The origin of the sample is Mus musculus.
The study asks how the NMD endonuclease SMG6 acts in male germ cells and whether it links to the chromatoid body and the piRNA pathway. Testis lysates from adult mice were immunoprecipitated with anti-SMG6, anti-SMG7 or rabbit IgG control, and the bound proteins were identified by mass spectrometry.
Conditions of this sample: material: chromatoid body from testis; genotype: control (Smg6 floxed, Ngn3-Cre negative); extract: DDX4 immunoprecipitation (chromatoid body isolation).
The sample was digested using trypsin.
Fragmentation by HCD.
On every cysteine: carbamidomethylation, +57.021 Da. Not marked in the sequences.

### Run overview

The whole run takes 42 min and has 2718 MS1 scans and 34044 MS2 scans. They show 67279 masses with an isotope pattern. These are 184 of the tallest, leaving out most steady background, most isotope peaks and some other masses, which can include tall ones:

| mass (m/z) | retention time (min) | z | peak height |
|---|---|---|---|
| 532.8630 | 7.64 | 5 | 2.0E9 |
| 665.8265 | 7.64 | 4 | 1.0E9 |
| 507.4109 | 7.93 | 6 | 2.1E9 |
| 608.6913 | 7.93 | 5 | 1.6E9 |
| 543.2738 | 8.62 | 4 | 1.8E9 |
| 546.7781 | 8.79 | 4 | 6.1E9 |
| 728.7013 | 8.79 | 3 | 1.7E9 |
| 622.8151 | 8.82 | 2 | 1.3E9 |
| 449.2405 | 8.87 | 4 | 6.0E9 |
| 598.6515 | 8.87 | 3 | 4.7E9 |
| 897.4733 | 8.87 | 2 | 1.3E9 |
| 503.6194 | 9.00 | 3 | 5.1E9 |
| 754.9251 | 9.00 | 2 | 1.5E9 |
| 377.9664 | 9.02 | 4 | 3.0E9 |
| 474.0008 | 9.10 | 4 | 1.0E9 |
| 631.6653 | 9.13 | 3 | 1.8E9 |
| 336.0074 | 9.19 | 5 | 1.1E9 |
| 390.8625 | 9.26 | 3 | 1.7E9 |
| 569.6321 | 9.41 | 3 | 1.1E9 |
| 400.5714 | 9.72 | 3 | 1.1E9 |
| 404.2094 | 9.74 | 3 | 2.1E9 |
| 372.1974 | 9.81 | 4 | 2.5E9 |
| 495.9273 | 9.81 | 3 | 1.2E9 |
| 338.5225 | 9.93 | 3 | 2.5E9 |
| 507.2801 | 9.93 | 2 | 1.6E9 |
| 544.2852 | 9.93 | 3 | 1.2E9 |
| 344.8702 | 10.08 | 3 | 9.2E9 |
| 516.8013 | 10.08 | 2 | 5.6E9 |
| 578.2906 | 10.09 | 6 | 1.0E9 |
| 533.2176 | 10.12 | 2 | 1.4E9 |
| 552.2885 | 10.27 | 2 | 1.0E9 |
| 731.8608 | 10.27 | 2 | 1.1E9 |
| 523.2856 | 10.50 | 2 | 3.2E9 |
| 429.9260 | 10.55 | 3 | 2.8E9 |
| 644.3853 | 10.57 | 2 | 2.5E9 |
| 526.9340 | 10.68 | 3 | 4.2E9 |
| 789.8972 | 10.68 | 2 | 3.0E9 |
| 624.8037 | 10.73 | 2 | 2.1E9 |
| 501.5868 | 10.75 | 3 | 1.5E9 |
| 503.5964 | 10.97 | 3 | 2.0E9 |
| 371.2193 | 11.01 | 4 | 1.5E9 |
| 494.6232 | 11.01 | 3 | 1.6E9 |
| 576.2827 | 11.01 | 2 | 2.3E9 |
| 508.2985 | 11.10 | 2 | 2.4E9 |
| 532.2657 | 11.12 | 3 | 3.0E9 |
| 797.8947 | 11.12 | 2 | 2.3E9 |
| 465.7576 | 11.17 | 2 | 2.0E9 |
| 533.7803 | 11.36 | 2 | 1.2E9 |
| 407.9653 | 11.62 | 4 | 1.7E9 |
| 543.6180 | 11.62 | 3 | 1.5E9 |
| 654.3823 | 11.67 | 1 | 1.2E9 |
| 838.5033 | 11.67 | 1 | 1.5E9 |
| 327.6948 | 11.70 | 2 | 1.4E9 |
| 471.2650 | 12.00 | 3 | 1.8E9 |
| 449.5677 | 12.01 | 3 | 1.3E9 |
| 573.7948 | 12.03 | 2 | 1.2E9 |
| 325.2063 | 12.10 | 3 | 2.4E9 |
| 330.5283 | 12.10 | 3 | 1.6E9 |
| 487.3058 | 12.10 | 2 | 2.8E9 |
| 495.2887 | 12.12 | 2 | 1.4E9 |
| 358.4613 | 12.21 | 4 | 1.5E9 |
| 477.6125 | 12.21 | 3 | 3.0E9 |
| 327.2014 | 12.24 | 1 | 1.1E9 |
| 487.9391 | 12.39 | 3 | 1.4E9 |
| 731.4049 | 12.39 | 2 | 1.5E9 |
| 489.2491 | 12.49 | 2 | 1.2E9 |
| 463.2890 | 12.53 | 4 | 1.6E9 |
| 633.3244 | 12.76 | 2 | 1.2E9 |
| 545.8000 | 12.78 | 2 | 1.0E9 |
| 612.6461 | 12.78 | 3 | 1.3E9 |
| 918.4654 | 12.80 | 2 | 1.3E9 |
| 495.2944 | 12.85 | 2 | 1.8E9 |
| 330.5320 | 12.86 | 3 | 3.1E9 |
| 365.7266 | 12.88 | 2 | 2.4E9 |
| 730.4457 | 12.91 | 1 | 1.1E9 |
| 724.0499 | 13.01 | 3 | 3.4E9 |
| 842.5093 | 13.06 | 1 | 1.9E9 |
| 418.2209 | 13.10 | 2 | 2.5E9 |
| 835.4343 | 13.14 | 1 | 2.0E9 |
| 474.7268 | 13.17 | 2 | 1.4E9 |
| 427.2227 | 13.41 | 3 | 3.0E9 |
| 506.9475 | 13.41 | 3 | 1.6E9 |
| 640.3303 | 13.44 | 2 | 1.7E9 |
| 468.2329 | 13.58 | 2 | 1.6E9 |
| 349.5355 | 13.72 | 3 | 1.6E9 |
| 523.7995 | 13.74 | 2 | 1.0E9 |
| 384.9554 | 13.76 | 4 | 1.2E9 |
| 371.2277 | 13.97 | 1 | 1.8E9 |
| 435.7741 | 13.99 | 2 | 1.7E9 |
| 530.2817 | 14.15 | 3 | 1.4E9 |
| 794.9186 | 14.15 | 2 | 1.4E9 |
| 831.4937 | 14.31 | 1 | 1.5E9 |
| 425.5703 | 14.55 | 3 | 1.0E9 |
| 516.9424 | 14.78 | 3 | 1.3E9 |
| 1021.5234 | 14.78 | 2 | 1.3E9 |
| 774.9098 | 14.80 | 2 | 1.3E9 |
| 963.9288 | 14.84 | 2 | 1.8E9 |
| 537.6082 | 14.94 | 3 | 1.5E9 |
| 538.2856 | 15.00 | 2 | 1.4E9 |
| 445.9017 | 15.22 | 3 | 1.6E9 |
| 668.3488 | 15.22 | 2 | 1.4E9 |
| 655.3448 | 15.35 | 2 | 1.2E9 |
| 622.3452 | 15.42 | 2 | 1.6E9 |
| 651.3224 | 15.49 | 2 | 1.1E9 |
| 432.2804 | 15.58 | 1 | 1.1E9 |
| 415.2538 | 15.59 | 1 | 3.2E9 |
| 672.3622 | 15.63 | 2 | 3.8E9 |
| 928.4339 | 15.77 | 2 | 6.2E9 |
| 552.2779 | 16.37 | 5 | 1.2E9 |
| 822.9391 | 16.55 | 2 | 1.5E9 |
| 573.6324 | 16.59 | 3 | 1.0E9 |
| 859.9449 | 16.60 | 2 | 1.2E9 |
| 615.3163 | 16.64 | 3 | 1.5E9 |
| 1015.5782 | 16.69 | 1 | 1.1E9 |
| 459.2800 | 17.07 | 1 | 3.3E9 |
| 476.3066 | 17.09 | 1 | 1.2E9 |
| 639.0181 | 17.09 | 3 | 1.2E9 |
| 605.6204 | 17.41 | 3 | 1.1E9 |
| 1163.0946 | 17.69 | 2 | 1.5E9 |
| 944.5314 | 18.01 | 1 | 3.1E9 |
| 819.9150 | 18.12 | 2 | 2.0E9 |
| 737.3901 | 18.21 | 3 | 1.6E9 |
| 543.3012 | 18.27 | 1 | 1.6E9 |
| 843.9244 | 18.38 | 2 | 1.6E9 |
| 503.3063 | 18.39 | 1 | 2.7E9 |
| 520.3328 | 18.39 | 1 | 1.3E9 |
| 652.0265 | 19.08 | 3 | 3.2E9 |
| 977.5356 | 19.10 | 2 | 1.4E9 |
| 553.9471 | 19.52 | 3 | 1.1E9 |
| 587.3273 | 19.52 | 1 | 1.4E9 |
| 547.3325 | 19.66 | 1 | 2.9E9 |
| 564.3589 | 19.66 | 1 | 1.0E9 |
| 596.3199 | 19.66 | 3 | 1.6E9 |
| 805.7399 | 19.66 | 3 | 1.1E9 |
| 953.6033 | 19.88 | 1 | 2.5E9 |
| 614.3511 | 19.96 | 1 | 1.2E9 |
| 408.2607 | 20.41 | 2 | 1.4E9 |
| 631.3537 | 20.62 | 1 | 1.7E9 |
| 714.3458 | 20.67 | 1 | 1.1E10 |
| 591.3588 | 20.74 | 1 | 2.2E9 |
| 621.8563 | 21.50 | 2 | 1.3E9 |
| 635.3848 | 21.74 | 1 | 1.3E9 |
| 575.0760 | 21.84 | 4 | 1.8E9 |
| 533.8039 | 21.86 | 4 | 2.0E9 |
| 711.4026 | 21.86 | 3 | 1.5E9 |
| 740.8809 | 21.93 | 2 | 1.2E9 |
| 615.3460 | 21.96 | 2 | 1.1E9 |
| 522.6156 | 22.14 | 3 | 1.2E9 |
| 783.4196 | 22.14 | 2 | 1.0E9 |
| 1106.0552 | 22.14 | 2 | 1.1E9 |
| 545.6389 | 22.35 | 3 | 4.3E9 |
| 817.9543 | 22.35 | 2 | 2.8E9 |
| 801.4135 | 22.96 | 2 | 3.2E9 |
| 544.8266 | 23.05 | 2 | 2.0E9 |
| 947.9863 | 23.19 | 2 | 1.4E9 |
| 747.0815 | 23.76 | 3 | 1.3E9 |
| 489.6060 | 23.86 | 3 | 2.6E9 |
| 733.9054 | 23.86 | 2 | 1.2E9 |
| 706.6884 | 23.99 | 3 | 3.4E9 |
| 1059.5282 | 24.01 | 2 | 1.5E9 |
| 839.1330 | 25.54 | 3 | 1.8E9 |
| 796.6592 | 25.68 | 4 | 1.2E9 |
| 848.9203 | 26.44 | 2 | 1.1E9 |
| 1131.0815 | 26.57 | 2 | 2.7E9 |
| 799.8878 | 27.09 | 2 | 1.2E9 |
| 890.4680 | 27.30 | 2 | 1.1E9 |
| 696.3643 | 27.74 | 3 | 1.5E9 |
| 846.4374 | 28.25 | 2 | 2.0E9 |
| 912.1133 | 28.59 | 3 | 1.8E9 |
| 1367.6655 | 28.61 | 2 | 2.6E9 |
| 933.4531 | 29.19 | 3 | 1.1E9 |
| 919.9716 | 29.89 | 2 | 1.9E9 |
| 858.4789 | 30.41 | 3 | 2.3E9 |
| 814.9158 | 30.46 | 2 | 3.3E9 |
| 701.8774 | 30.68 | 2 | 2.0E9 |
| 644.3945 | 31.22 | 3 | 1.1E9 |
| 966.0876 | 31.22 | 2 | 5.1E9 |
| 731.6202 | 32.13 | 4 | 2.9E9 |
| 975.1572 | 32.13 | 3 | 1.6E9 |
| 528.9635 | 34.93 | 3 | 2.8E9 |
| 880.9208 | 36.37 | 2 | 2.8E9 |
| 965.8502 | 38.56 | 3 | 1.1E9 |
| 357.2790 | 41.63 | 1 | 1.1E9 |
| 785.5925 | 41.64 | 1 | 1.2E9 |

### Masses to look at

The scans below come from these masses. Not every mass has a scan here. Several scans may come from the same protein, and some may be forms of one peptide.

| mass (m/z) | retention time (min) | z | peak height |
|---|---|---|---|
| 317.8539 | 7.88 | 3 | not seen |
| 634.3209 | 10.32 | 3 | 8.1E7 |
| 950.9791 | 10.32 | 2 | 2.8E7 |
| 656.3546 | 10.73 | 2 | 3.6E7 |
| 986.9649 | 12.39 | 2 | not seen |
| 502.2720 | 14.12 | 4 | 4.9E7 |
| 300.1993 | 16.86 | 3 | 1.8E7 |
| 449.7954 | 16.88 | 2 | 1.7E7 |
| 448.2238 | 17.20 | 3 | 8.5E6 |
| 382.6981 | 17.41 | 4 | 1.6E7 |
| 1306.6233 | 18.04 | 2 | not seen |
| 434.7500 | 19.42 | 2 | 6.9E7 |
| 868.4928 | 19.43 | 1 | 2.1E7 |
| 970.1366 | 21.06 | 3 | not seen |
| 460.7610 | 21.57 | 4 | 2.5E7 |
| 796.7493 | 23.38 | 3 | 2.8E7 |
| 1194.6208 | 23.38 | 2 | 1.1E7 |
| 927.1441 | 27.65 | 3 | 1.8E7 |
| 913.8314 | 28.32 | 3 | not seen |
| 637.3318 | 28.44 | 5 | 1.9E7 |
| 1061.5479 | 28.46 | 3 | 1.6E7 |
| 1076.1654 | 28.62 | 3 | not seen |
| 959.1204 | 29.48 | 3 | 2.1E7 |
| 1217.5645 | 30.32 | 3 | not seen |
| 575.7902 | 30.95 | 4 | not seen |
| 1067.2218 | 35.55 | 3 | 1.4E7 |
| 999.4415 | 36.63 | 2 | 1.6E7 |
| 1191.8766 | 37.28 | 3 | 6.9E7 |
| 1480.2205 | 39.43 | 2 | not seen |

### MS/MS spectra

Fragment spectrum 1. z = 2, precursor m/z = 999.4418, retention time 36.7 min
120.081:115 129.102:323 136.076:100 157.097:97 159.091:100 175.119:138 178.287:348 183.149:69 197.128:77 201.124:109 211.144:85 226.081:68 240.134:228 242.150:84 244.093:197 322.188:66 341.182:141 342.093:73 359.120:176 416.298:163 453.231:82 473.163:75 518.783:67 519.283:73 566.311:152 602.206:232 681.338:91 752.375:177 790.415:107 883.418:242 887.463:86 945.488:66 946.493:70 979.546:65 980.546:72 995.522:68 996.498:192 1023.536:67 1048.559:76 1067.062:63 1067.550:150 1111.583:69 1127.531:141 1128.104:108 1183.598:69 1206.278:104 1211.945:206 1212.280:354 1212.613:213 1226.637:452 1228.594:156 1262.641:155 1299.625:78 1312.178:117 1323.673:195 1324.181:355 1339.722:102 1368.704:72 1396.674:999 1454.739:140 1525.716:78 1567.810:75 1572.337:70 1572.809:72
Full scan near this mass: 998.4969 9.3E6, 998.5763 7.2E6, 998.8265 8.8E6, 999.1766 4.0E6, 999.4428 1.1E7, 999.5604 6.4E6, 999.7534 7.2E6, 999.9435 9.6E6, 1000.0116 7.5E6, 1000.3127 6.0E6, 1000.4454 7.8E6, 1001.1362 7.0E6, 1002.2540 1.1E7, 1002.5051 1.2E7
Peak labels:
120.08 imm. F
175.12 y1
226.08 b2-18
244.09 b2
322.19 y2
342.09 b3-17
359.12 b3
453.23 y3
473.16 b4
566.31 y4
602.21 b5
681.34 y5
752.38 y6
883.42 y7
996.50 y8
1127.53 y9
1228.59 y10
1299.63 y11
1396.67 y12
1525.72 y13
Possible peptides:
- DQDNEPATMLMADLMFR (prob. 99%)
From: Tetratricopeptide repeat protein 21B (Ttc21b, Q0HA38)

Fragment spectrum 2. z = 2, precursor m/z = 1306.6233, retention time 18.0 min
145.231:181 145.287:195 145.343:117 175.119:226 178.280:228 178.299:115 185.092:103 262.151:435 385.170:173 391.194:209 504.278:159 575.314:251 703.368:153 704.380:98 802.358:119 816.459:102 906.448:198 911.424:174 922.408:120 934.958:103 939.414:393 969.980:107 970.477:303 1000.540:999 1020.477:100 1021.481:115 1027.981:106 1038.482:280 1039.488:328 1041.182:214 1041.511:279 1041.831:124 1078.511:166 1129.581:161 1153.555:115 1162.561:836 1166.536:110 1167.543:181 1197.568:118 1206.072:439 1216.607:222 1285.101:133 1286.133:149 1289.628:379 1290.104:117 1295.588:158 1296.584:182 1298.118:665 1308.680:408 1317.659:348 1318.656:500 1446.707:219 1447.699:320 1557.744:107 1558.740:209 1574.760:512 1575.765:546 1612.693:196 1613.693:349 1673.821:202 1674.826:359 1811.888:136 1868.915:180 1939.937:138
Peak labels:
175.12 y1
185.09 b2-18
262.15 y2
385.17 internal-PATD
391.19 y3
504.28 y4
575.31 y5
703.37 y6
802.36 b9
816.46 y7
911.42 a10
939.41 b10
969.98 y18^2
1000.54 y9
1020.48 b11-18
1021.48 b11-18 iso1
1038.48 b11
1039.49 b11 iso1
1129.58 y10
1153.56 y22-17^2
1166.54 b12
1167.54 b23-17^2
1216.61 y11
1295.59 b13
1296.58 b13 iso1
1298.12 precursor-17^2
1317.66 y12
1318.66 y12 iso1
1446.71 y13
1447.70 y13 iso1
1557.74 y14-17
1574.76 y14
1575.77 y14 iso1
1612.69 b16
1613.69 b16 iso1
1673.82 y15
1674.83 y15 iso1
Possible peptides:
- TTSPATDAGHVQETSEPSLQALESR (prob. 99%)
From: Aminoacyl tRNA synthase complex-interacting multifunctional protein 2 (Aimp2, Q8R010)

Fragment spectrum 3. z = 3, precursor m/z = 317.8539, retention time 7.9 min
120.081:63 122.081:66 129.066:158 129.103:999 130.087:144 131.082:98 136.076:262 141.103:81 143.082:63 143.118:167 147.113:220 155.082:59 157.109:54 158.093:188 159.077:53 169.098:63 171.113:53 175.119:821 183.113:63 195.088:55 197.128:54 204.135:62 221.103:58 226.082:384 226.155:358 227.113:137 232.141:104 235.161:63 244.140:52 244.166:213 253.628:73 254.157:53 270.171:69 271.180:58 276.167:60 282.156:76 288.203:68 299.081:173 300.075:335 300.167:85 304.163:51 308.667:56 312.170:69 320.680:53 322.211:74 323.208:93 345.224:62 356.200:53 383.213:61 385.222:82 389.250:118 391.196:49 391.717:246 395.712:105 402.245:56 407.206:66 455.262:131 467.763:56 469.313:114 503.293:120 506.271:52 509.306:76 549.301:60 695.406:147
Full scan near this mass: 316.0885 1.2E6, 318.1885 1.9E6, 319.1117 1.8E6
Peak labels:
136.08 imm. Y
157.11 b2^2
158.09 y1-17
175.12 y1
282.16 b4^2
288.20 y2
383.21 b3-17
389.25 y3
407.21 internal-RSY
Possible peptides:
- RRSYTIR (prob. 95%)
From: Sperm protamine P1 (Prm1, P02319)

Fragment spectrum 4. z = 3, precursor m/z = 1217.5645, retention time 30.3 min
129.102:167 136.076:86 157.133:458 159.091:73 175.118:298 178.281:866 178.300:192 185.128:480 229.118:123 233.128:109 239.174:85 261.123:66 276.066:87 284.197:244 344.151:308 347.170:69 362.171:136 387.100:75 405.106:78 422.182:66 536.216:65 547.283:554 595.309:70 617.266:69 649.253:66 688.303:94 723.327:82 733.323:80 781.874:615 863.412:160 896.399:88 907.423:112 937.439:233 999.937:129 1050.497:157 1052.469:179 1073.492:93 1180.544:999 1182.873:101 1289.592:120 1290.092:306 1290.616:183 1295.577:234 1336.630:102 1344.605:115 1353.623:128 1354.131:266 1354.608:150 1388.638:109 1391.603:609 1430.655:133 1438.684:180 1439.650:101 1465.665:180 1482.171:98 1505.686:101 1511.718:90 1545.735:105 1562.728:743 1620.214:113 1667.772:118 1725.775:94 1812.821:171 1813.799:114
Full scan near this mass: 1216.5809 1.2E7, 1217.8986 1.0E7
Peak labels:
136.08 imm. Y
157.13 a2
159.09 imm. W
175.12 y1
185.13 b2
229.12 internal-VE
233.13 internal-PY-28
261.12 internal-PY
276.07 internal-DC
284.20 b3
347.17 internal-QFA
362.17 internal-PYT
405.11 internal-EDC
547.28 y5
688.30 b6
781.87 y14^2
863.41 y15^2
937.44 y8
1050.50 y18^2
1052.47 y9
1073.49 b10
1180.54 y10
1289.59 y22^2
1290.09 y22^2 iso1
1295.58 y11
1344.61 y23-18^2
1353.62 y23^2
1354.13 y23^2 iso1
1388.64 b13
1438.68 y25^2
1465.67 y13
1482.17 y26^2
1545.74 y14-17
1562.73 y14
1725.78 y15
1812.82 y16
Possible peptides:
- AIVEDCSGIQFAPYTWSYPGIDKDFQDSGLDR (prob. 99%)
From: Tubulin-specific chaperone C (Tbcc, Q8VCN9)

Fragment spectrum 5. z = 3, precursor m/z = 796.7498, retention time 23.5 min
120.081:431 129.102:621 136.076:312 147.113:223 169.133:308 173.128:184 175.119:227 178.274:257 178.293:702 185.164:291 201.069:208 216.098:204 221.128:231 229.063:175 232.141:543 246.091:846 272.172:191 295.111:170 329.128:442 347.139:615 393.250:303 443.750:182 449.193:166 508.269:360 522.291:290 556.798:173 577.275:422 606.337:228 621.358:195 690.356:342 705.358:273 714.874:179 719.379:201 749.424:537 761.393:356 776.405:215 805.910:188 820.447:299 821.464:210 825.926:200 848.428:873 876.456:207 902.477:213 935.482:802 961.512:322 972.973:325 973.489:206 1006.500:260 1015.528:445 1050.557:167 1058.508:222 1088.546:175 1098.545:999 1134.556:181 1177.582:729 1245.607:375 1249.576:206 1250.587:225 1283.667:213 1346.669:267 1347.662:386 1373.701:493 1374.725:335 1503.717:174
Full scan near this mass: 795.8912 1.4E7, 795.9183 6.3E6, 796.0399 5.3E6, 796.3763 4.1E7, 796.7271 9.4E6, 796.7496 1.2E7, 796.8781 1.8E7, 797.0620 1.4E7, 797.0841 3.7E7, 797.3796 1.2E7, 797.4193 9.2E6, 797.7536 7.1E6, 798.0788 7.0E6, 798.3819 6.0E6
Peak labels:
175.12 y1
185.16 a2
232.14 y2
443.75 b8^2
508.27 b9^2
556.80 b10^2
577.28 y5
606.34 b11^2
690.36 y6
705.36 b13-18^2
749.42 b7
761.39 y7
805.91 b15-17^2
848.43 y8
961.51 y9
1015.53 b9
1088.55 y20^2
1098.55 b21-18^2
1177.58 y11
1373.70 y13
Possible peptides:
- VLQHSLAHEPVSELSALMVDGR (prob. 99%)
From: Tetratricopeptide repeat protein 21B (Ttc21b, Q0HA38)

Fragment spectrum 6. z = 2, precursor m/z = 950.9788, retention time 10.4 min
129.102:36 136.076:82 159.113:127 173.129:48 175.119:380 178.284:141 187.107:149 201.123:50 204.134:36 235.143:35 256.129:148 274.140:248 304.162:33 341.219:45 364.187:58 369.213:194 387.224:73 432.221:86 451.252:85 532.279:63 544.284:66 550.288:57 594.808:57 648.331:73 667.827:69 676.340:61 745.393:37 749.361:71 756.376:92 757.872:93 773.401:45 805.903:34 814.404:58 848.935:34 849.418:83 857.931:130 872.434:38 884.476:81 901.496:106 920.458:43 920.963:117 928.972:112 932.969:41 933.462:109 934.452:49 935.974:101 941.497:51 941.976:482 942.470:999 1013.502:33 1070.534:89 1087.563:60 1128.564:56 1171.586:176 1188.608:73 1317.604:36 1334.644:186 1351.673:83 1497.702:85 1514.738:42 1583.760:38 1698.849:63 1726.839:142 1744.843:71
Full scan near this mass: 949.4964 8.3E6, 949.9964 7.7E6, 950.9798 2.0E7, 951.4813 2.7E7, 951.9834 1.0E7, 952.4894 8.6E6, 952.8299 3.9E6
Peak labels:
136.08 imm. Y
159.11 a2
173.13 internal-SL-28
175.12 y1
187.11 b2
201.12 internal-SL
256.13 b3-18
274.14 b3
304.16 y2
364.19 internal-SLY
369.21 b4-18
387.22 b4
432.22 y3
532.28 b5-18
544.28 y9^2
550.29 b5
594.81 y10^2
667.83 y11-17^2
676.34 y11^2
749.36 y12-17^2
756.38 y6-17
757.87 y12^2
773.40 y6
805.90 y13-17^2
814.40 b7
849.42 y14-17^2
857.93 y14^2
884.48 y7-17
901.50 y7
941.98 precursor-18^2
942.47 precursor-17^2
1070.53 y9-17
1087.56 y9
1128.56 b10
1171.59 y10-17
1188.61 y10
1334.64 y11-17
1351.67 y11
1497.70 y12-17
1514.74 y12
1698.85 a15
1726.84 b15
Possible peptides:
- SVSLYYTGEKGQRQER (prob. 99%)
From: Nucleolin (Ncl, P09405)

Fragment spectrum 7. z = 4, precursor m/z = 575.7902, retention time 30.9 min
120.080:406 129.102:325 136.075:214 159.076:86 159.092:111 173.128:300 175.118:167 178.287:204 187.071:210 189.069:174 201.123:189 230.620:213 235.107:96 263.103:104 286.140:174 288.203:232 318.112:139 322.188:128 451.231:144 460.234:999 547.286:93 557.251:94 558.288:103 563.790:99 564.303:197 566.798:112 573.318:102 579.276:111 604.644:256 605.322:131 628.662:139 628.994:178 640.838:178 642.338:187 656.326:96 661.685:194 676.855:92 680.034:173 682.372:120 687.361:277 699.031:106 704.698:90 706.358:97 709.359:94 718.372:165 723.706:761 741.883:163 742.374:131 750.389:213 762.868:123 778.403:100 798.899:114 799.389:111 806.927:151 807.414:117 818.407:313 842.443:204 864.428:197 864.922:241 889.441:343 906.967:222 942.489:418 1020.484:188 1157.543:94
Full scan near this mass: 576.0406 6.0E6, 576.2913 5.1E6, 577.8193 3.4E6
Peak labels:
159.08 internal-GE-28
175.12 y1
187.07 internal-GE
189.07 b2
230.62 y4^2
286.14 internal-GEV
318.11 b3
460.23 y4
563.79 b11-17^2
573.32 y5
579.28 y10^2
628.66 y17^3
628.99 y17^3 iso1
640.84 b12^2
661.69 y18^3
687.36 y6
704.70 y19^3
706.36 b13^2
709.36 b20^3
723.71 y20^3
741.88 b14^2
750.39 y13^2
806.93 y14^2
818.41 y7
842.44 y15^2
864.43 b16^2
864.92 b16^2 iso1
889.44 y8
906.97 y16^2
942.49 y17^2
1020.48 y9
1157.54 y10
Possible peptides:
- MGEVAEAIKTLHMAMNLPGMR (prob. 99%)
From: Tetratricopeptide repeat protein 21B (Ttc21b, Q0HA38)

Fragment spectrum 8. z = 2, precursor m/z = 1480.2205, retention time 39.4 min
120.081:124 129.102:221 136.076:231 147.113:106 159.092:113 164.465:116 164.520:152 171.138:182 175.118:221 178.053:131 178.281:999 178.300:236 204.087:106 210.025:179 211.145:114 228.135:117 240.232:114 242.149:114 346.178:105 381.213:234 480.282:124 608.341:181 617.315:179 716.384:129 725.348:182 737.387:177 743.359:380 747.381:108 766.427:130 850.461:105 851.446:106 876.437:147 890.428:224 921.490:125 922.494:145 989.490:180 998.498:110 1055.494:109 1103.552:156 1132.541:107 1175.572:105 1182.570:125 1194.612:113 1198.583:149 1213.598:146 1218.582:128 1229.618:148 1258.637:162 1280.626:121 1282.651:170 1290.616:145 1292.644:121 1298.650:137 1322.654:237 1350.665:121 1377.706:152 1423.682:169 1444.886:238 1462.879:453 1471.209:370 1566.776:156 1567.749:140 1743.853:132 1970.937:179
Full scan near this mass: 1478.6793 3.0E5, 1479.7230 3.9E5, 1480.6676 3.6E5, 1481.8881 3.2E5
Peak labels: -
Possible peptides: none found

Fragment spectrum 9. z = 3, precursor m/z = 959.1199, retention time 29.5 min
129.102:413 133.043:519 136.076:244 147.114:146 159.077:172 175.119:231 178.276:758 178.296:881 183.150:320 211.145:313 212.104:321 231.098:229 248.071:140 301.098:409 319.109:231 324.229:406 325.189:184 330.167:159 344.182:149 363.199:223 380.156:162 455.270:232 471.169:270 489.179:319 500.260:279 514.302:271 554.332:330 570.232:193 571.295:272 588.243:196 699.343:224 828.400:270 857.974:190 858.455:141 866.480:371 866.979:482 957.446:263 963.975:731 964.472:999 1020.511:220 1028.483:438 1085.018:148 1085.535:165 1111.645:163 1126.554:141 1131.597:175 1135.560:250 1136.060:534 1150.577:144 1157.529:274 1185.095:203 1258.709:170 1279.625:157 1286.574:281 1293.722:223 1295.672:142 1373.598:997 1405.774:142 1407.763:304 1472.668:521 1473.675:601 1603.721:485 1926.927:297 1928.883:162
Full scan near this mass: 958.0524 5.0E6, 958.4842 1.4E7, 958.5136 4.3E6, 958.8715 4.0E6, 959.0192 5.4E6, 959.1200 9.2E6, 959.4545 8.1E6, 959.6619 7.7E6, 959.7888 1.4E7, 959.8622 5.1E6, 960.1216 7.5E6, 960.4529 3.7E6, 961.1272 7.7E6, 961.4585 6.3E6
Peak labels:
133.04 imm. C(cam)
159.08 b2
175.12 y1
183.15 internal-LP-28
211.15 internal-LP
231.10 internal-TE
248.07 internal-SC
301.10 b3-18
319.11 b3
324.23 internal-LPL
330.17 internal-VTE
344.18 internal-TEL
363.20 y3
455.27 internal-PLLM
489.18 b5-18
500.26 y4
571.30 y5
588.24 b6-18
699.34 y6
828.40 y7
957.45 y8
963.98 y17^2
964.47 y17^2 iso1
1020.51 y18^2
1028.48 y9
1085.02 y19^2
1126.55 y20-18^2
1135.56 y20^2
1136.06 y20^2 iso1
1157.53 y10
1185.10 y21^2
1286.57 y11
1373.60 y12
1472.67 y13
1473.68 y13 iso1
1603.72 y14
1926.93 y17
Possible peptides:
- ASCSTVTELPLLMVSEEAEEQAHSTR (prob. 99%)
From: Kinesin-like protein KIF2C (Kif2c, Q922S8)

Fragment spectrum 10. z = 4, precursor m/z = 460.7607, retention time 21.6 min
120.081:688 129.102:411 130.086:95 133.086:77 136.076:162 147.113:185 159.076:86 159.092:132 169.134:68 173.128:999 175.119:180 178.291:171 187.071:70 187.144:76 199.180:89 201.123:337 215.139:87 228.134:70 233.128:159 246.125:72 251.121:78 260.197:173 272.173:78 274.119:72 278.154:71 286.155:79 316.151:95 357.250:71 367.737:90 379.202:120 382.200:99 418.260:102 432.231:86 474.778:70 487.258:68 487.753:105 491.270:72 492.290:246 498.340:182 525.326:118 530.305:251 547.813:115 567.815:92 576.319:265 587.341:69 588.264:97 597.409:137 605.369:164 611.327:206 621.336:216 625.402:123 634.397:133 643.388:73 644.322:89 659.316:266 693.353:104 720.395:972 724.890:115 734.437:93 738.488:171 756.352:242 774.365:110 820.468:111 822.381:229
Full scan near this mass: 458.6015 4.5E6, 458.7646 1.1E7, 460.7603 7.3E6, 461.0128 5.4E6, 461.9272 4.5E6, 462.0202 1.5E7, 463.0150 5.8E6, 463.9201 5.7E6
Peak labels:
120.08 imm. F
175.12 y1
201.12 b3^2
272.17 y2
367.74 y6^2
418.26 y7^2
498.34 y4
525.33 y9^2
576.32 y14^3
597.41 y5
644.32 b5
720.40 y12^2
774.37 b6-17
Possible peptides:
- LMRNEFTITHVLIPR (prob. 99%)
From: STAM-binding protein (Stambp, Q9CQ26)

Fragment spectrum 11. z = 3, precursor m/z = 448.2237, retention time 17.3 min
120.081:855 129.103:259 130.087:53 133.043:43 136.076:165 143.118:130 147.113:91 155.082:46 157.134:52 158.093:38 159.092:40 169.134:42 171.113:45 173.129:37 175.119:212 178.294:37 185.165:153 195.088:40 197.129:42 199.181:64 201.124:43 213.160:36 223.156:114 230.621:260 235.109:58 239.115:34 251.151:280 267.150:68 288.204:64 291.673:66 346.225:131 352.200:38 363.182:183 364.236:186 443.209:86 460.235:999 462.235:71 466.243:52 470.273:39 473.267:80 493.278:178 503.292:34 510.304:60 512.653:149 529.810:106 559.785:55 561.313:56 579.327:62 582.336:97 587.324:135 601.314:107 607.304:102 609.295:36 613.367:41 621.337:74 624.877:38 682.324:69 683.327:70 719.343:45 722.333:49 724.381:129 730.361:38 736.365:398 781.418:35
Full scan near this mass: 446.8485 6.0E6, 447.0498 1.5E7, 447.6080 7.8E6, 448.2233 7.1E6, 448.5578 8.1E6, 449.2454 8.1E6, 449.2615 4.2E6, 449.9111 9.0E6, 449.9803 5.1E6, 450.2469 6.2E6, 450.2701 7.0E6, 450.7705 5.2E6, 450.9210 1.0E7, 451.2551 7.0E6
Peak labels:
120.08 imm. F
155.08 internal-PG
158.09 y1-17
175.12 y1
223.16 a2
230.62 y4^2
251.15 b2
346.23 b3-18
363.18 y3
364.24 b3
443.21 y4-17
460.24 y4
493.28 b4
607.30 y5
621.34 b5
719.34 b6-17
722.33 y6
736.37 b6
Possible peptides:
- HLIEQDFPGMR (prob. 99%)
From: EH domain-containing protein 1 (Ehd1, Q9WVK4)

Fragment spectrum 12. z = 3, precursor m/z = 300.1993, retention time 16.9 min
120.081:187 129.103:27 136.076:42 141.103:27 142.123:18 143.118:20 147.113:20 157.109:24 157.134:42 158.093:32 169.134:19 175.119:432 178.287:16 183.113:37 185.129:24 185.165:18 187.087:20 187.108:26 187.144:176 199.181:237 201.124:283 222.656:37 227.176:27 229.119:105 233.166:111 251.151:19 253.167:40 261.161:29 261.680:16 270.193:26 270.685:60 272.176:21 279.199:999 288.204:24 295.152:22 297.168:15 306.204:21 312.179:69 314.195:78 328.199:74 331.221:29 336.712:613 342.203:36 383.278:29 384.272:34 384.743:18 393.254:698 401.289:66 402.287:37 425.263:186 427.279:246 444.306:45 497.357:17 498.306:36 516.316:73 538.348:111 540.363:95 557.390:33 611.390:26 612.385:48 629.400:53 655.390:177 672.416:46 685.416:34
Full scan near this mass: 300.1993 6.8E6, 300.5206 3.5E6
Peak labels:
157.11 y1-18
158.09 y1-17
175.12 y1
199.18 a2
201.12 internal-ID-28
222.66 y3^2
227.18 b2
229.12 internal-ID
270.19 internal-LR
270.69 y4-17^2
279.20 y4^2
314.20 y2-17
328.20 y5-17^2
331.22 y2
336.71 y5^2
342.20 b3
383.28 internal-LLR
384.74 y6-17^2
393.25 y6^2
427.28 y3-17
444.31 y3
498.31 internal-DLLR
540.36 y4-17
557.39 y4
655.39 y5-17
672.42 y5
Possible peptides:
- LIDLLRR (prob. 99%)
From: Tetratricopeptide repeat protein 21B (Ttc21b, Q0HA38)

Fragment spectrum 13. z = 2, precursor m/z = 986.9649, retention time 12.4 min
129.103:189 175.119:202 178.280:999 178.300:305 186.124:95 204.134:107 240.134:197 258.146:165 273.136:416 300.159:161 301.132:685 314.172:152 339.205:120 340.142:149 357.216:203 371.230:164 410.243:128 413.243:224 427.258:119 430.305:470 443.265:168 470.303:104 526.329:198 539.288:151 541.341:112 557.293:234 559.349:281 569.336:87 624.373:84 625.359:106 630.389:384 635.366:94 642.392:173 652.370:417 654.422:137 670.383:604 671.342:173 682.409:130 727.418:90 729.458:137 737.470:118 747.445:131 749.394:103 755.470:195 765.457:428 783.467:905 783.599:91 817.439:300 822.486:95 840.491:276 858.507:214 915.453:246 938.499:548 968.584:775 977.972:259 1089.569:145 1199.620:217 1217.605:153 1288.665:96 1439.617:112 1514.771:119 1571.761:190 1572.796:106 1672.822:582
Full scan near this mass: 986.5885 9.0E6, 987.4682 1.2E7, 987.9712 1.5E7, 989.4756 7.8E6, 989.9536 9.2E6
Peak labels:
175.12 y1
273.14 a2
301.13 b2
817.44 y7
977.97 precursor-18^2
1089.57 y10
1199.62 y11-18
1217.61 y11
1288.67 y12
1514.77 y14
1571.76 y15
1672.82 y16
Possible peptides:
- HYTGPEAQTGNPQNGFVR (prob. 90%)
From: Probable ATP-dependent RNA helicase DDX20 (Ddx20, Q9JJY4)

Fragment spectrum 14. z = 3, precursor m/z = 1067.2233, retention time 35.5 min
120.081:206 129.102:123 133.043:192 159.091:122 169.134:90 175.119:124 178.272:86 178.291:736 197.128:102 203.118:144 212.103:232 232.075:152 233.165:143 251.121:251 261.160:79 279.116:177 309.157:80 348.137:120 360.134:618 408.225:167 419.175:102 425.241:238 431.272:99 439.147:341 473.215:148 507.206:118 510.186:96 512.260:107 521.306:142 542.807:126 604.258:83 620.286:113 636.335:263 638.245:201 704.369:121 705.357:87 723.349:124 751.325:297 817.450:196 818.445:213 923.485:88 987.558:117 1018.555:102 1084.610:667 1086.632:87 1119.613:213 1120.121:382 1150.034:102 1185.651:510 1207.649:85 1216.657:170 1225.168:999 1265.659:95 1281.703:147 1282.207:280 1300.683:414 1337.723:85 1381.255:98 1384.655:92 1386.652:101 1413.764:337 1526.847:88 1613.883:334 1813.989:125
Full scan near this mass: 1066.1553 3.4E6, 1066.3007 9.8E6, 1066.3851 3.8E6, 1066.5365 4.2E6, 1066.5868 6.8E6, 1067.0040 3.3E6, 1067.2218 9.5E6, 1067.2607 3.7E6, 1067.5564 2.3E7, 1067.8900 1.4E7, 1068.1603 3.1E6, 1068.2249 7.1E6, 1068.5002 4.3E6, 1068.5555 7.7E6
Peak labels:
120.08 imm. F
133.04 imm. C(cam)
169.13 internal-PV-28
175.12 y1
197.13 internal-PV
212.10 internal-PN
232.08 internal-CA
251.12 a2
279.12 b2
309.16 internal-PNP
360.13 internal-CAQ
408.23 internal-PNPV
425.24 internal-PVLD
431.27 y3
439.15 b3
473.22 internal-CAQL
510.19 b4
521.31 internal-PNPVL
542.81 y10^2
636.34 internal-PNPVLD
638.25 b5
704.37 y6
751.33 b6
817.45 y7
987.56 y9
1084.61 y10
1119.61 y21^2
1120.12 y21^2 iso1
1185.65 y11
1216.66 y23-17^2
1225.17 y23^2
1281.70 y24^2
1282.21 y24^2 iso1
1300.68 y12
1381.26 y26^2
1386.65 b12
1413.76 y13
1526.85 y14
1613.88 y15
1813.99 y17
Possible peptides:
- FMCAQLPNPVLDSISIIDTPGILSGEKQR (prob. 99%)
From: EH domain-containing protein 1 (Ehd1, Q9WVK4)

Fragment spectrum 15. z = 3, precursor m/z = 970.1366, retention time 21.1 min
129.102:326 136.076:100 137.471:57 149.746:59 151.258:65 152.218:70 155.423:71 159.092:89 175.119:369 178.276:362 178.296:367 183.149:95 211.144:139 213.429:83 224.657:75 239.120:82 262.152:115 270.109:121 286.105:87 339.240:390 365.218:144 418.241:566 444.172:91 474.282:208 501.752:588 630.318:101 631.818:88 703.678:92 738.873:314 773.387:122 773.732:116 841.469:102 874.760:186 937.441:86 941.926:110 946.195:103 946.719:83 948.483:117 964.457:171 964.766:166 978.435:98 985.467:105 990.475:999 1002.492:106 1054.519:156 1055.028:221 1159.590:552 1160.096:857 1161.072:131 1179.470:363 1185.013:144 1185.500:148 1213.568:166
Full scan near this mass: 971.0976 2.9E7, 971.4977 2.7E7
Peak labels:
136.08 imm. Y
175.12 y1
183.15 internal-PL-28
211.14 internal-PL
270.11 b3-18
339.24 internal-PLK
418.24 y4
444.17 b5-18
501.75 y9^2
630.32 y6
738.87 y13^2
964.46 precursor-17^3
985.47 y9-17
990.48 y17^2
1002.49 y9
1054.52 y18^2
1055.03 y18^2 iso1
1159.59 y20^2
1160.10 y20^2 iso1
1213.57 y11-17
Possible peptides:
- ATDSSEPLKPYQDFVIDSREPDATAR (prob. 90%)
From: CCA tRNA nucleotidyltransferase 1, mitochondrial (Trnt1, Q8K1J6)

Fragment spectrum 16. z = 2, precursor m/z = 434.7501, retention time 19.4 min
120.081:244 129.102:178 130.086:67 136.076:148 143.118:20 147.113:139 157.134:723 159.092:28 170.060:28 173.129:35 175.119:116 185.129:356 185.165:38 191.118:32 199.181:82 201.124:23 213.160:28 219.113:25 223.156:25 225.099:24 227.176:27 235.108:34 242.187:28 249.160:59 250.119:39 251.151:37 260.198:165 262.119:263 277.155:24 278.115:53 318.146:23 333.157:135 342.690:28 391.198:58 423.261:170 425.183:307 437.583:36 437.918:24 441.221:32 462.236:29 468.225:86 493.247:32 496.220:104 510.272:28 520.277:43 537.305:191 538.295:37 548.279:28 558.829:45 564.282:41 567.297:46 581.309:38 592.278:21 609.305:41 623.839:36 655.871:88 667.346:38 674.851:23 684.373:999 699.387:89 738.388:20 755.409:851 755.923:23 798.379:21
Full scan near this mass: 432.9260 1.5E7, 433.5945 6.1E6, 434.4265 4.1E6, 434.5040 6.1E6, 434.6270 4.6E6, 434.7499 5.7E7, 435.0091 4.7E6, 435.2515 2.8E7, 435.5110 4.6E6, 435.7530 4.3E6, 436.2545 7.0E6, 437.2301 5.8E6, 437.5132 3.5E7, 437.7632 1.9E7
Peak labels:
120.08 imm. F
129.10 y1-18
130.09 y1-17
136.08 imm. Y
147.11 y1
157.13 a2
185.13 b2
191.12 internal-AF-28
219.11 internal-AF
242.19 y2-18
249.16 internal-YL-28
250.12 internal-NY-28
260.20 y2
262.12 internal-FN
277.16 internal-YL
278.12 internal-NY
333.16 internal-AFN
342.69 y5^2
391.20 internal-NYL
423.26 y3
425.18 internal-FNY
496.22 internal-AFNY
520.28 y4-17
537.31 y4
581.31 a5
592.28 b5-17
609.31 b5
667.35 y5-17
684.37 y5
738.39 y6-17
755.41 y6
Possible peptides:
- LAFNYLK (prob. 99%)
From: Tetratricopeptide repeat protein 21B (Ttc21b, Q0HA38) (or a close relative)

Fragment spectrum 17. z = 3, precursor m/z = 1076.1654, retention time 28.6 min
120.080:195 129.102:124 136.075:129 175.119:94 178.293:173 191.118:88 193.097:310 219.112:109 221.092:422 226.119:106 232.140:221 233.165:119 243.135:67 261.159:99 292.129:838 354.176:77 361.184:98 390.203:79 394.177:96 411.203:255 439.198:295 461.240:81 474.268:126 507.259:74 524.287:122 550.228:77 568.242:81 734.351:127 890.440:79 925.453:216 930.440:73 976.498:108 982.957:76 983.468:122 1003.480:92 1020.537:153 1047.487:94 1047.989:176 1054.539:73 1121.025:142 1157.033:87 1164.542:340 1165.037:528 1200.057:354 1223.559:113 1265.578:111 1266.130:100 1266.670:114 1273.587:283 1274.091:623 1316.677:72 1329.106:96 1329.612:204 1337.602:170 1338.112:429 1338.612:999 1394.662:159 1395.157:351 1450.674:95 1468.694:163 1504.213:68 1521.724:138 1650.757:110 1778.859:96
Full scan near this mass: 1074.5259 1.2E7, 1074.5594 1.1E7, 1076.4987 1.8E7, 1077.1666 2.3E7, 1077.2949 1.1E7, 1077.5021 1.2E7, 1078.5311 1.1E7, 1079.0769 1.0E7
Peak labels:
120.08 imm. F
136.08 imm. Y
175.12 y1
191.12 internal-AF-28
193.10 a2
219.11 internal-AF
221.09 b2
232.14 y2
233.17 internal-FI-28
243.14 internal-IE
261.16 internal-FI
292.13 b3
361.18 y3
390.20 internal-FIE
411.20 a4
439.20 b4
461.24 internal-AFIE
474.27 y4
734.35 y6
925.45 y16^2
976.50 y8
982.96 y17^2
1047.49 y18^2
1047.99 y18^2 iso1
1121.03 y19^2
1164.54 y20^2
1165.04 y20^2 iso1
1200.06 y21^2
1223.56 y10
1273.59 y22^2
1274.09 y22^2 iso1
1329.11 y23-18^2
1329.61 y23-17^2
1337.60 y11
1338.11 y23^2
1338.61 y23^2 iso1
1394.66 y24^2
1395.16 y24^2 iso1
1450.67 y12
1521.72 y13
1650.76 y14
1778.86 y15
Possible peptides:
- GYAFIEFASFEDAKEALNSCNKMEIEGR (prob. 99%)
From: Nucleolin (Ncl, P09405)

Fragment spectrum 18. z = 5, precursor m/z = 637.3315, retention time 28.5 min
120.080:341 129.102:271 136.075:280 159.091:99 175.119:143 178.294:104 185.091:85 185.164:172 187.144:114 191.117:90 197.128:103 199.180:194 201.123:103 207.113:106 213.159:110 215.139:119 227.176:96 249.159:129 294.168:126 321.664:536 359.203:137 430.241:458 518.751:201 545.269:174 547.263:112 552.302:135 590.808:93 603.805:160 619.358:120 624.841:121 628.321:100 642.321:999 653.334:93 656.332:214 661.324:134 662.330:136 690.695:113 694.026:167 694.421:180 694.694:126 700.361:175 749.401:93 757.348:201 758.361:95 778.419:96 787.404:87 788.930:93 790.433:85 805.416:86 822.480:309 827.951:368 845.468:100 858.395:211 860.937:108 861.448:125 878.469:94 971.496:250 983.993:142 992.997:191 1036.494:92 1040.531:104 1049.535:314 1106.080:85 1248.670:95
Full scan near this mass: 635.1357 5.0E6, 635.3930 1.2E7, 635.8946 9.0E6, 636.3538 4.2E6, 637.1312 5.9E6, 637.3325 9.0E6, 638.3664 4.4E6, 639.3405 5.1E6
Peak labels:
136.08 imm. Y
159.09 imm. W
175.12 y1
185.09 internal-PS
187.14 internal-TL-28
197.13 internal-TL-18
199.18 internal-LI-28
201.12 internal-SI
207.11 y4-17^2
215.14 internal-TL
227.18 internal-LI
294.17 b2
321.66 y6^2
359.20 y3
430.24 y4
518.75 b9^2
545.27 y5
547.26 b10^2
590.81 y11-17^2
603.81 b11^2
642.32 y6
661.32 b12^2
662.33 b18^3
757.35 y7
858.40 y8
860.94 b16^2
983.99 b18-18^2
993.00 b18^2
1036.49 b9
1040.53 b19-18^2
1049.54 b19^2
1106.08 b20^2
Possible peptides:
- HRPGSISWDGLDTGKLYTLILTDPDAPSR picked at isotope +1 (prob. 90%)
From: a variant or close relative of Phosphatidylethanolamine-binding protein 2 (Pbp2, Q8VIN1)

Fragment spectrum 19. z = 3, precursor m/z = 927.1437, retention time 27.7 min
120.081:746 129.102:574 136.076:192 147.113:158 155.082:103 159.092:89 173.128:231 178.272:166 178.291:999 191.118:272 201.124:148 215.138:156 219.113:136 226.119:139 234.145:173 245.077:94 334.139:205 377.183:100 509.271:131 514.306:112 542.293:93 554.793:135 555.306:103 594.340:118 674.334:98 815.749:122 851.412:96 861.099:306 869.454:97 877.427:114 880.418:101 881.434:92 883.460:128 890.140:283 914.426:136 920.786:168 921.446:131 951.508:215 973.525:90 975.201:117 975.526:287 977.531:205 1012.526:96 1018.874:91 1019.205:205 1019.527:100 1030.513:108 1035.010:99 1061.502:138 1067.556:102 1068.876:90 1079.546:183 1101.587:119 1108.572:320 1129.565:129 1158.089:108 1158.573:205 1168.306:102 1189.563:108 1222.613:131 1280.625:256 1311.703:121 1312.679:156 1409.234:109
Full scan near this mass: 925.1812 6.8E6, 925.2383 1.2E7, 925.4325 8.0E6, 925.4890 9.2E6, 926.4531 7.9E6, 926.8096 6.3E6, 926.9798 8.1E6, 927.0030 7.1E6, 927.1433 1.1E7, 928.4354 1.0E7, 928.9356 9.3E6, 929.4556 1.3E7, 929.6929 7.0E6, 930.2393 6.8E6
Peak labels:
120.08 imm. F
129.10 y1-18
136.08 imm. Y
147.11 y1
226.12 b3-18
542.29 b11^2
554.79 y9^2
883.46 y7
1012.53 b10
1108.57 y9
1311.70 b13
Possible peptides:
- AATKLENLGNALDVMEPQNAQLFYK picked at isotope +1 (prob. 75%)
- something else (prob. 25%)
From: Tetratricopeptide repeat protein 21B (Ttc21b, Q0HA38), if the peptide is right

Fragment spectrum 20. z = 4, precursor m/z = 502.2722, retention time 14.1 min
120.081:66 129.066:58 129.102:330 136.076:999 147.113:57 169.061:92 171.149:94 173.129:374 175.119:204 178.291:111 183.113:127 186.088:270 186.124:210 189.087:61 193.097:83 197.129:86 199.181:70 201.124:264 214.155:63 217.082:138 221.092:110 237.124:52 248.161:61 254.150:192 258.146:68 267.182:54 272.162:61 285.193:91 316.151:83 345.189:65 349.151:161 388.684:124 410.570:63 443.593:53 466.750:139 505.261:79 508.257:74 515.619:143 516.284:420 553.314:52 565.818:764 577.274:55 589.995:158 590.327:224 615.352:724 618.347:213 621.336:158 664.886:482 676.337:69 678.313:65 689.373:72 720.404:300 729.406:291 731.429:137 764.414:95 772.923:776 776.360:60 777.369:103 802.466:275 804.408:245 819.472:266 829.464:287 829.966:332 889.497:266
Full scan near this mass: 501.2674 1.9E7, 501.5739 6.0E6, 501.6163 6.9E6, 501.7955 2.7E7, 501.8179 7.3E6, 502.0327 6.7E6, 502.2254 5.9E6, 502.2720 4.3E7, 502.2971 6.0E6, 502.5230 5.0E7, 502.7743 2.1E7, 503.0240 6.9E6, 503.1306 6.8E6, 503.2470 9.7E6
Peak labels:
136.08 imm. Y
173.13 internal-IS-28
175.12 y1
183.11 internal-IS-18
186.09 internal-GQ
189.09 internal-SE-28
193.10 a2
201.12 internal-IS
217.08 internal-SE
221.09 b2
316.15 internal-SEV
345.19 y5^2
349.15 b3
410.57 y10^3
443.59 y11^3
466.75 y7^2
515.62 y13^3
516.28 y8^2
553.31 y14^3
565.82 y9^2
615.35 y10^2
664.89 y11^2
678.31 b6
689.37 y5
720.40 y12-18^2
729.41 y12^2
764.41 y13-17^2
772.92 y13^2
829.46 y14^2
829.97 y14^2 iso1
Possible peptides:
- YGQISEVVVVKDRETQR (prob. 99%)
From: Cold-inducible RNA-binding protein (Cirbp, P60824)

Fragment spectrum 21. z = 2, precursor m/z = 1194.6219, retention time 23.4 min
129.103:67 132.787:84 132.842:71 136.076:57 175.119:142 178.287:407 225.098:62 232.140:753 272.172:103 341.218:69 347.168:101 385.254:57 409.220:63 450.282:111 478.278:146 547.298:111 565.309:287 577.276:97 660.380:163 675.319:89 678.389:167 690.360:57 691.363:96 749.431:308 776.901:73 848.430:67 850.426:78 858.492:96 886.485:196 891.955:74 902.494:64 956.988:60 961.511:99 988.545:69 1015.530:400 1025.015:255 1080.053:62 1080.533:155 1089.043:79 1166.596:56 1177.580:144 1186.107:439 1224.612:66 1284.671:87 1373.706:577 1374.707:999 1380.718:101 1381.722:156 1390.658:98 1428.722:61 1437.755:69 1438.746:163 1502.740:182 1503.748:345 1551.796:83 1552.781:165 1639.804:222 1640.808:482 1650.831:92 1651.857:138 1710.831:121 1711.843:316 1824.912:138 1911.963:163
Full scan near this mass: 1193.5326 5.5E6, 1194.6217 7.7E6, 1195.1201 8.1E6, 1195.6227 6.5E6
Same neutral mass as scan 5, in a different charge state and at about the same time. Recurring here: scan 5's y1, y2, y5, y6, y8, y9, y11 and y13.
Peak labels:
175.12 y1
225.10 internal-HS
232.14 y2
341.22 b3
347.17 y3
409.22 internal-HSLA
450.28 a4
478.28 b4
547.30 b5-18
565.31 b5
577.28 y5
660.38 b6-18
678.39 b6
690.36 y6
749.43 b7
848.43 y8
858.49 a8
886.49 b8
961.51 y9
1015.53 b9
1177.58 y11
1186.11 precursor-17^2
1373.71 y13
1502.74 y14
1639.80 y15
1710.83 y16
Possible peptides:
- VLQHSLAHEPVSELSALMVDGR (prob. 99%)
From: Tetratricopeptide repeat protein 21B (Ttc21b, Q0HA38)

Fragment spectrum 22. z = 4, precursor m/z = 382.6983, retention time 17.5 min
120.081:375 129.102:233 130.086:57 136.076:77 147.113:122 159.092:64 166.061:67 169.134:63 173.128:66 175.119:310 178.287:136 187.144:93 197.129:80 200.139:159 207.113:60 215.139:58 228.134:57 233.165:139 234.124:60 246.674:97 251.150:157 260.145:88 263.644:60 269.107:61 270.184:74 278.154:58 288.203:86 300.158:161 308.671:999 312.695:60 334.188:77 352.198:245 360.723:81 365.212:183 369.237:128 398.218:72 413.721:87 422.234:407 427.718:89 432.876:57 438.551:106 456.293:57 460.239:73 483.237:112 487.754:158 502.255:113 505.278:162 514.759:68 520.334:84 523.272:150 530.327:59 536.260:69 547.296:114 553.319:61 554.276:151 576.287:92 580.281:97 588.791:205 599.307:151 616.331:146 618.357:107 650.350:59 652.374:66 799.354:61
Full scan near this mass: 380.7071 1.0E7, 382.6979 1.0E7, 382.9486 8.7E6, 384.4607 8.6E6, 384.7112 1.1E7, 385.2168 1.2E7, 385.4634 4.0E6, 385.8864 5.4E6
Peak labels:
175.12 y1
187.14 a2
197.13 b2-18
200.14 internal-NL-28
215.14 b2
228.13 internal-NL
251.15 internal-LH
260.15 y4^2
269.11 internal-HM
300.16 y5-17^2
308.67 y5^2
334.19 b3-18
352.20 b3
365.21 y6^2
413.72 y7-17^2
422.23 y7^2
438.55 y11^3
483.24 b4
487.75 y8^2
502.26 y4-17
514.76 y9-17^2
523.27 y9^2
536.26 b5-18
554.28 b5
580.28 y10-17^2
588.79 y10^2
599.31 y5-17
616.33 y5
799.35 b7
Possible peptides:
- TLHMAMNLPGMRR (prob. 99%)
From: Tetratricopeptide repeat protein 21B (Ttc21b, Q0HA38)

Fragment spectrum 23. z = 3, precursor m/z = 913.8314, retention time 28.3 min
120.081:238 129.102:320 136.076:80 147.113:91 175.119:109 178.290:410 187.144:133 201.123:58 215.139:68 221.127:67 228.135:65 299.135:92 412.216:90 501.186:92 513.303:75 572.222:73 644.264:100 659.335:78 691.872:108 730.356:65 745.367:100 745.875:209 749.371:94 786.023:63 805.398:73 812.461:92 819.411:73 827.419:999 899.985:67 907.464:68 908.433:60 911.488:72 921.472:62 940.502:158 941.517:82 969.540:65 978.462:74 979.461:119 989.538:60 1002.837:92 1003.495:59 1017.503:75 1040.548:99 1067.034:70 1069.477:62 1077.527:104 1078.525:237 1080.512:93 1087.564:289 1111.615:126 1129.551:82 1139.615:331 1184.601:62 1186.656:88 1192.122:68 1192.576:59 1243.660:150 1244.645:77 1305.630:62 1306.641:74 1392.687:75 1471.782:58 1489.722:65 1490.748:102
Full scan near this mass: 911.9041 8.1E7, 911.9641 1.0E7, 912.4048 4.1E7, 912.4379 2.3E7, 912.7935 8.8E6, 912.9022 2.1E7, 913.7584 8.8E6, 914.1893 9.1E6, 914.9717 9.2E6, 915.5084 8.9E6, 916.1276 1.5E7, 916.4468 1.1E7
Peak labels:
120.08 imm. F
175.12 y1
187.14 a2
215.14 b2
659.34 y6
691.87 b12^2
827.42 y8
899.99 b16^2
940.50 y9
1040.55 b9
1087.56 y10
1111.62 a10
1139.62 b10
1243.66 y12
1471.78 y14
Possible peptides:
- TINQIRQDAVKDLGVFIPAPMAQGR picked at isotope +1 (prob. 99%)
From: Eukaryotic translation initiation factor 4 gamma 2 (Eif4g2, Q62448)

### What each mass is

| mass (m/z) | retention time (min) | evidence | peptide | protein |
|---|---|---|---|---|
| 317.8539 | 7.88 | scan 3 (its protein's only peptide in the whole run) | RRSYTIR | Prm1 (rests on one peptide) |
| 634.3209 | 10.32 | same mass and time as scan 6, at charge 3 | SVSLYYTGEKGQRQER | Ncl |
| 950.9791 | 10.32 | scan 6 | SVSLYYTGEKGQRQER | Ncl |
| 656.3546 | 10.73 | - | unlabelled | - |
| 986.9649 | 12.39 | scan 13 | HYTGPEAQTGNPQNGFVR | Ddx20 |
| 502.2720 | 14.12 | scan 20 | YGQISEVVVVKDRETQR | Cirbp |
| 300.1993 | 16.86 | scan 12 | LIDLLRR | Ttc21b |
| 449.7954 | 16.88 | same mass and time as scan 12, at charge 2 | LIDLLRR | Ttc21b |
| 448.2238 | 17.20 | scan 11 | HLIEQDFPGMR | Ehd1 |
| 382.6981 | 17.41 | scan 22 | TLHMAMNLPGMRR | Ttc21b |
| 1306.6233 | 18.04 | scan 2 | TTSPATDAGHVQETSEPSLQALESR | Aimp2 |
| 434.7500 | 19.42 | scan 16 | LAFNYLK | Ttc21b (or a close relative) |
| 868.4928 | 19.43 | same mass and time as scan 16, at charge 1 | LAFNYLK | Ttc21b (or a close relative) |
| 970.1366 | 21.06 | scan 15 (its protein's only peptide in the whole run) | ATDSSEPLKPYQDFVIDSREPDATAR | Trnt1 (rests on one peptide) |
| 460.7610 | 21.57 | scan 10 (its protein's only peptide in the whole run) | LMRNEFTITHVLIPR | Stambp (rests on one peptide) |
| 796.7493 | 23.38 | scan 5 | VLQHSLAHEPVSELSALMVDGR | Ttc21b |
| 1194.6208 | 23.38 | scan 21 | VLQHSLAHEPVSELSALMVDGR | Ttc21b |
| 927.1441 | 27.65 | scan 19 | AATKLENLGNALDVMEPQNAQLFYK picked at isotope +1 (uncertain) | Ttc21b, if the peptide is right |
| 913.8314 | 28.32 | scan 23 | TINQIRQDAVKDLGVFIPAPMAQGR picked at isotope +1 | Eif4g2 |
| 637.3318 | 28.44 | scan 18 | HRPGSISWDGLDTGKLYTLILTDPDAPSR picked at isotope +1 | a variant or close relative of Pbp2 |
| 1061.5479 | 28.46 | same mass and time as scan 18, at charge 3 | HRPGSISWDGLDTGKLYTLILTDPDAPSR picked at isotope +1 | a variant or close relative of Pbp2 |
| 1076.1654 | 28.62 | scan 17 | GYAFIEFASFEDAKEALNSCNKMEIEGR | Ncl |
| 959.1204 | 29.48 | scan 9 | ASCSTVTELPLLMVSEEAEEQAHSTR | Kif2c |
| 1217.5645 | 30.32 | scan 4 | AIVEDCSGIQFAPYTWSYPGIDKDFQDSGLDR | Tbcc |
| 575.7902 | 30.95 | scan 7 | MGEVAEAIKTLHMAMNLPGMR | Ttc21b |
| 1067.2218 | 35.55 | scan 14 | FMCAQLPNPVLDSISIIDTPGILSGEKQR | Ehd1 |
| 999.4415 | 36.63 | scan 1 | DQDNEPATMLMADLMFR | Ttc21b |
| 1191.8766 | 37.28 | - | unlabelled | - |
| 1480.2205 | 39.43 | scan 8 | unlabelled | - |

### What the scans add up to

- Scans 1, 5, 7, 12, 16, 21 and 22: 6 peptides of Tetratricopeptide repeat protein 21B (Ttc21b, Q0HA38). These scans cover residues 576-597, 810-831, 947-963, 991-997 and 1271-1277 of its 1315 residues. 1 of the peptides could also come from a close relative. Scan 19 may belong here too.
- Scans 6 and 17: 2 peptides of Nucleolin (Ncl, P09405). These scans cover residues 460-475 and 525-552 of its 707 residues.
- Scans 11 and 14: 2 peptides of EH domain-containing protein 1 (Ehd1, Q9WVK4). These scans cover residues 77-87 and 136-164 of its 534 residues.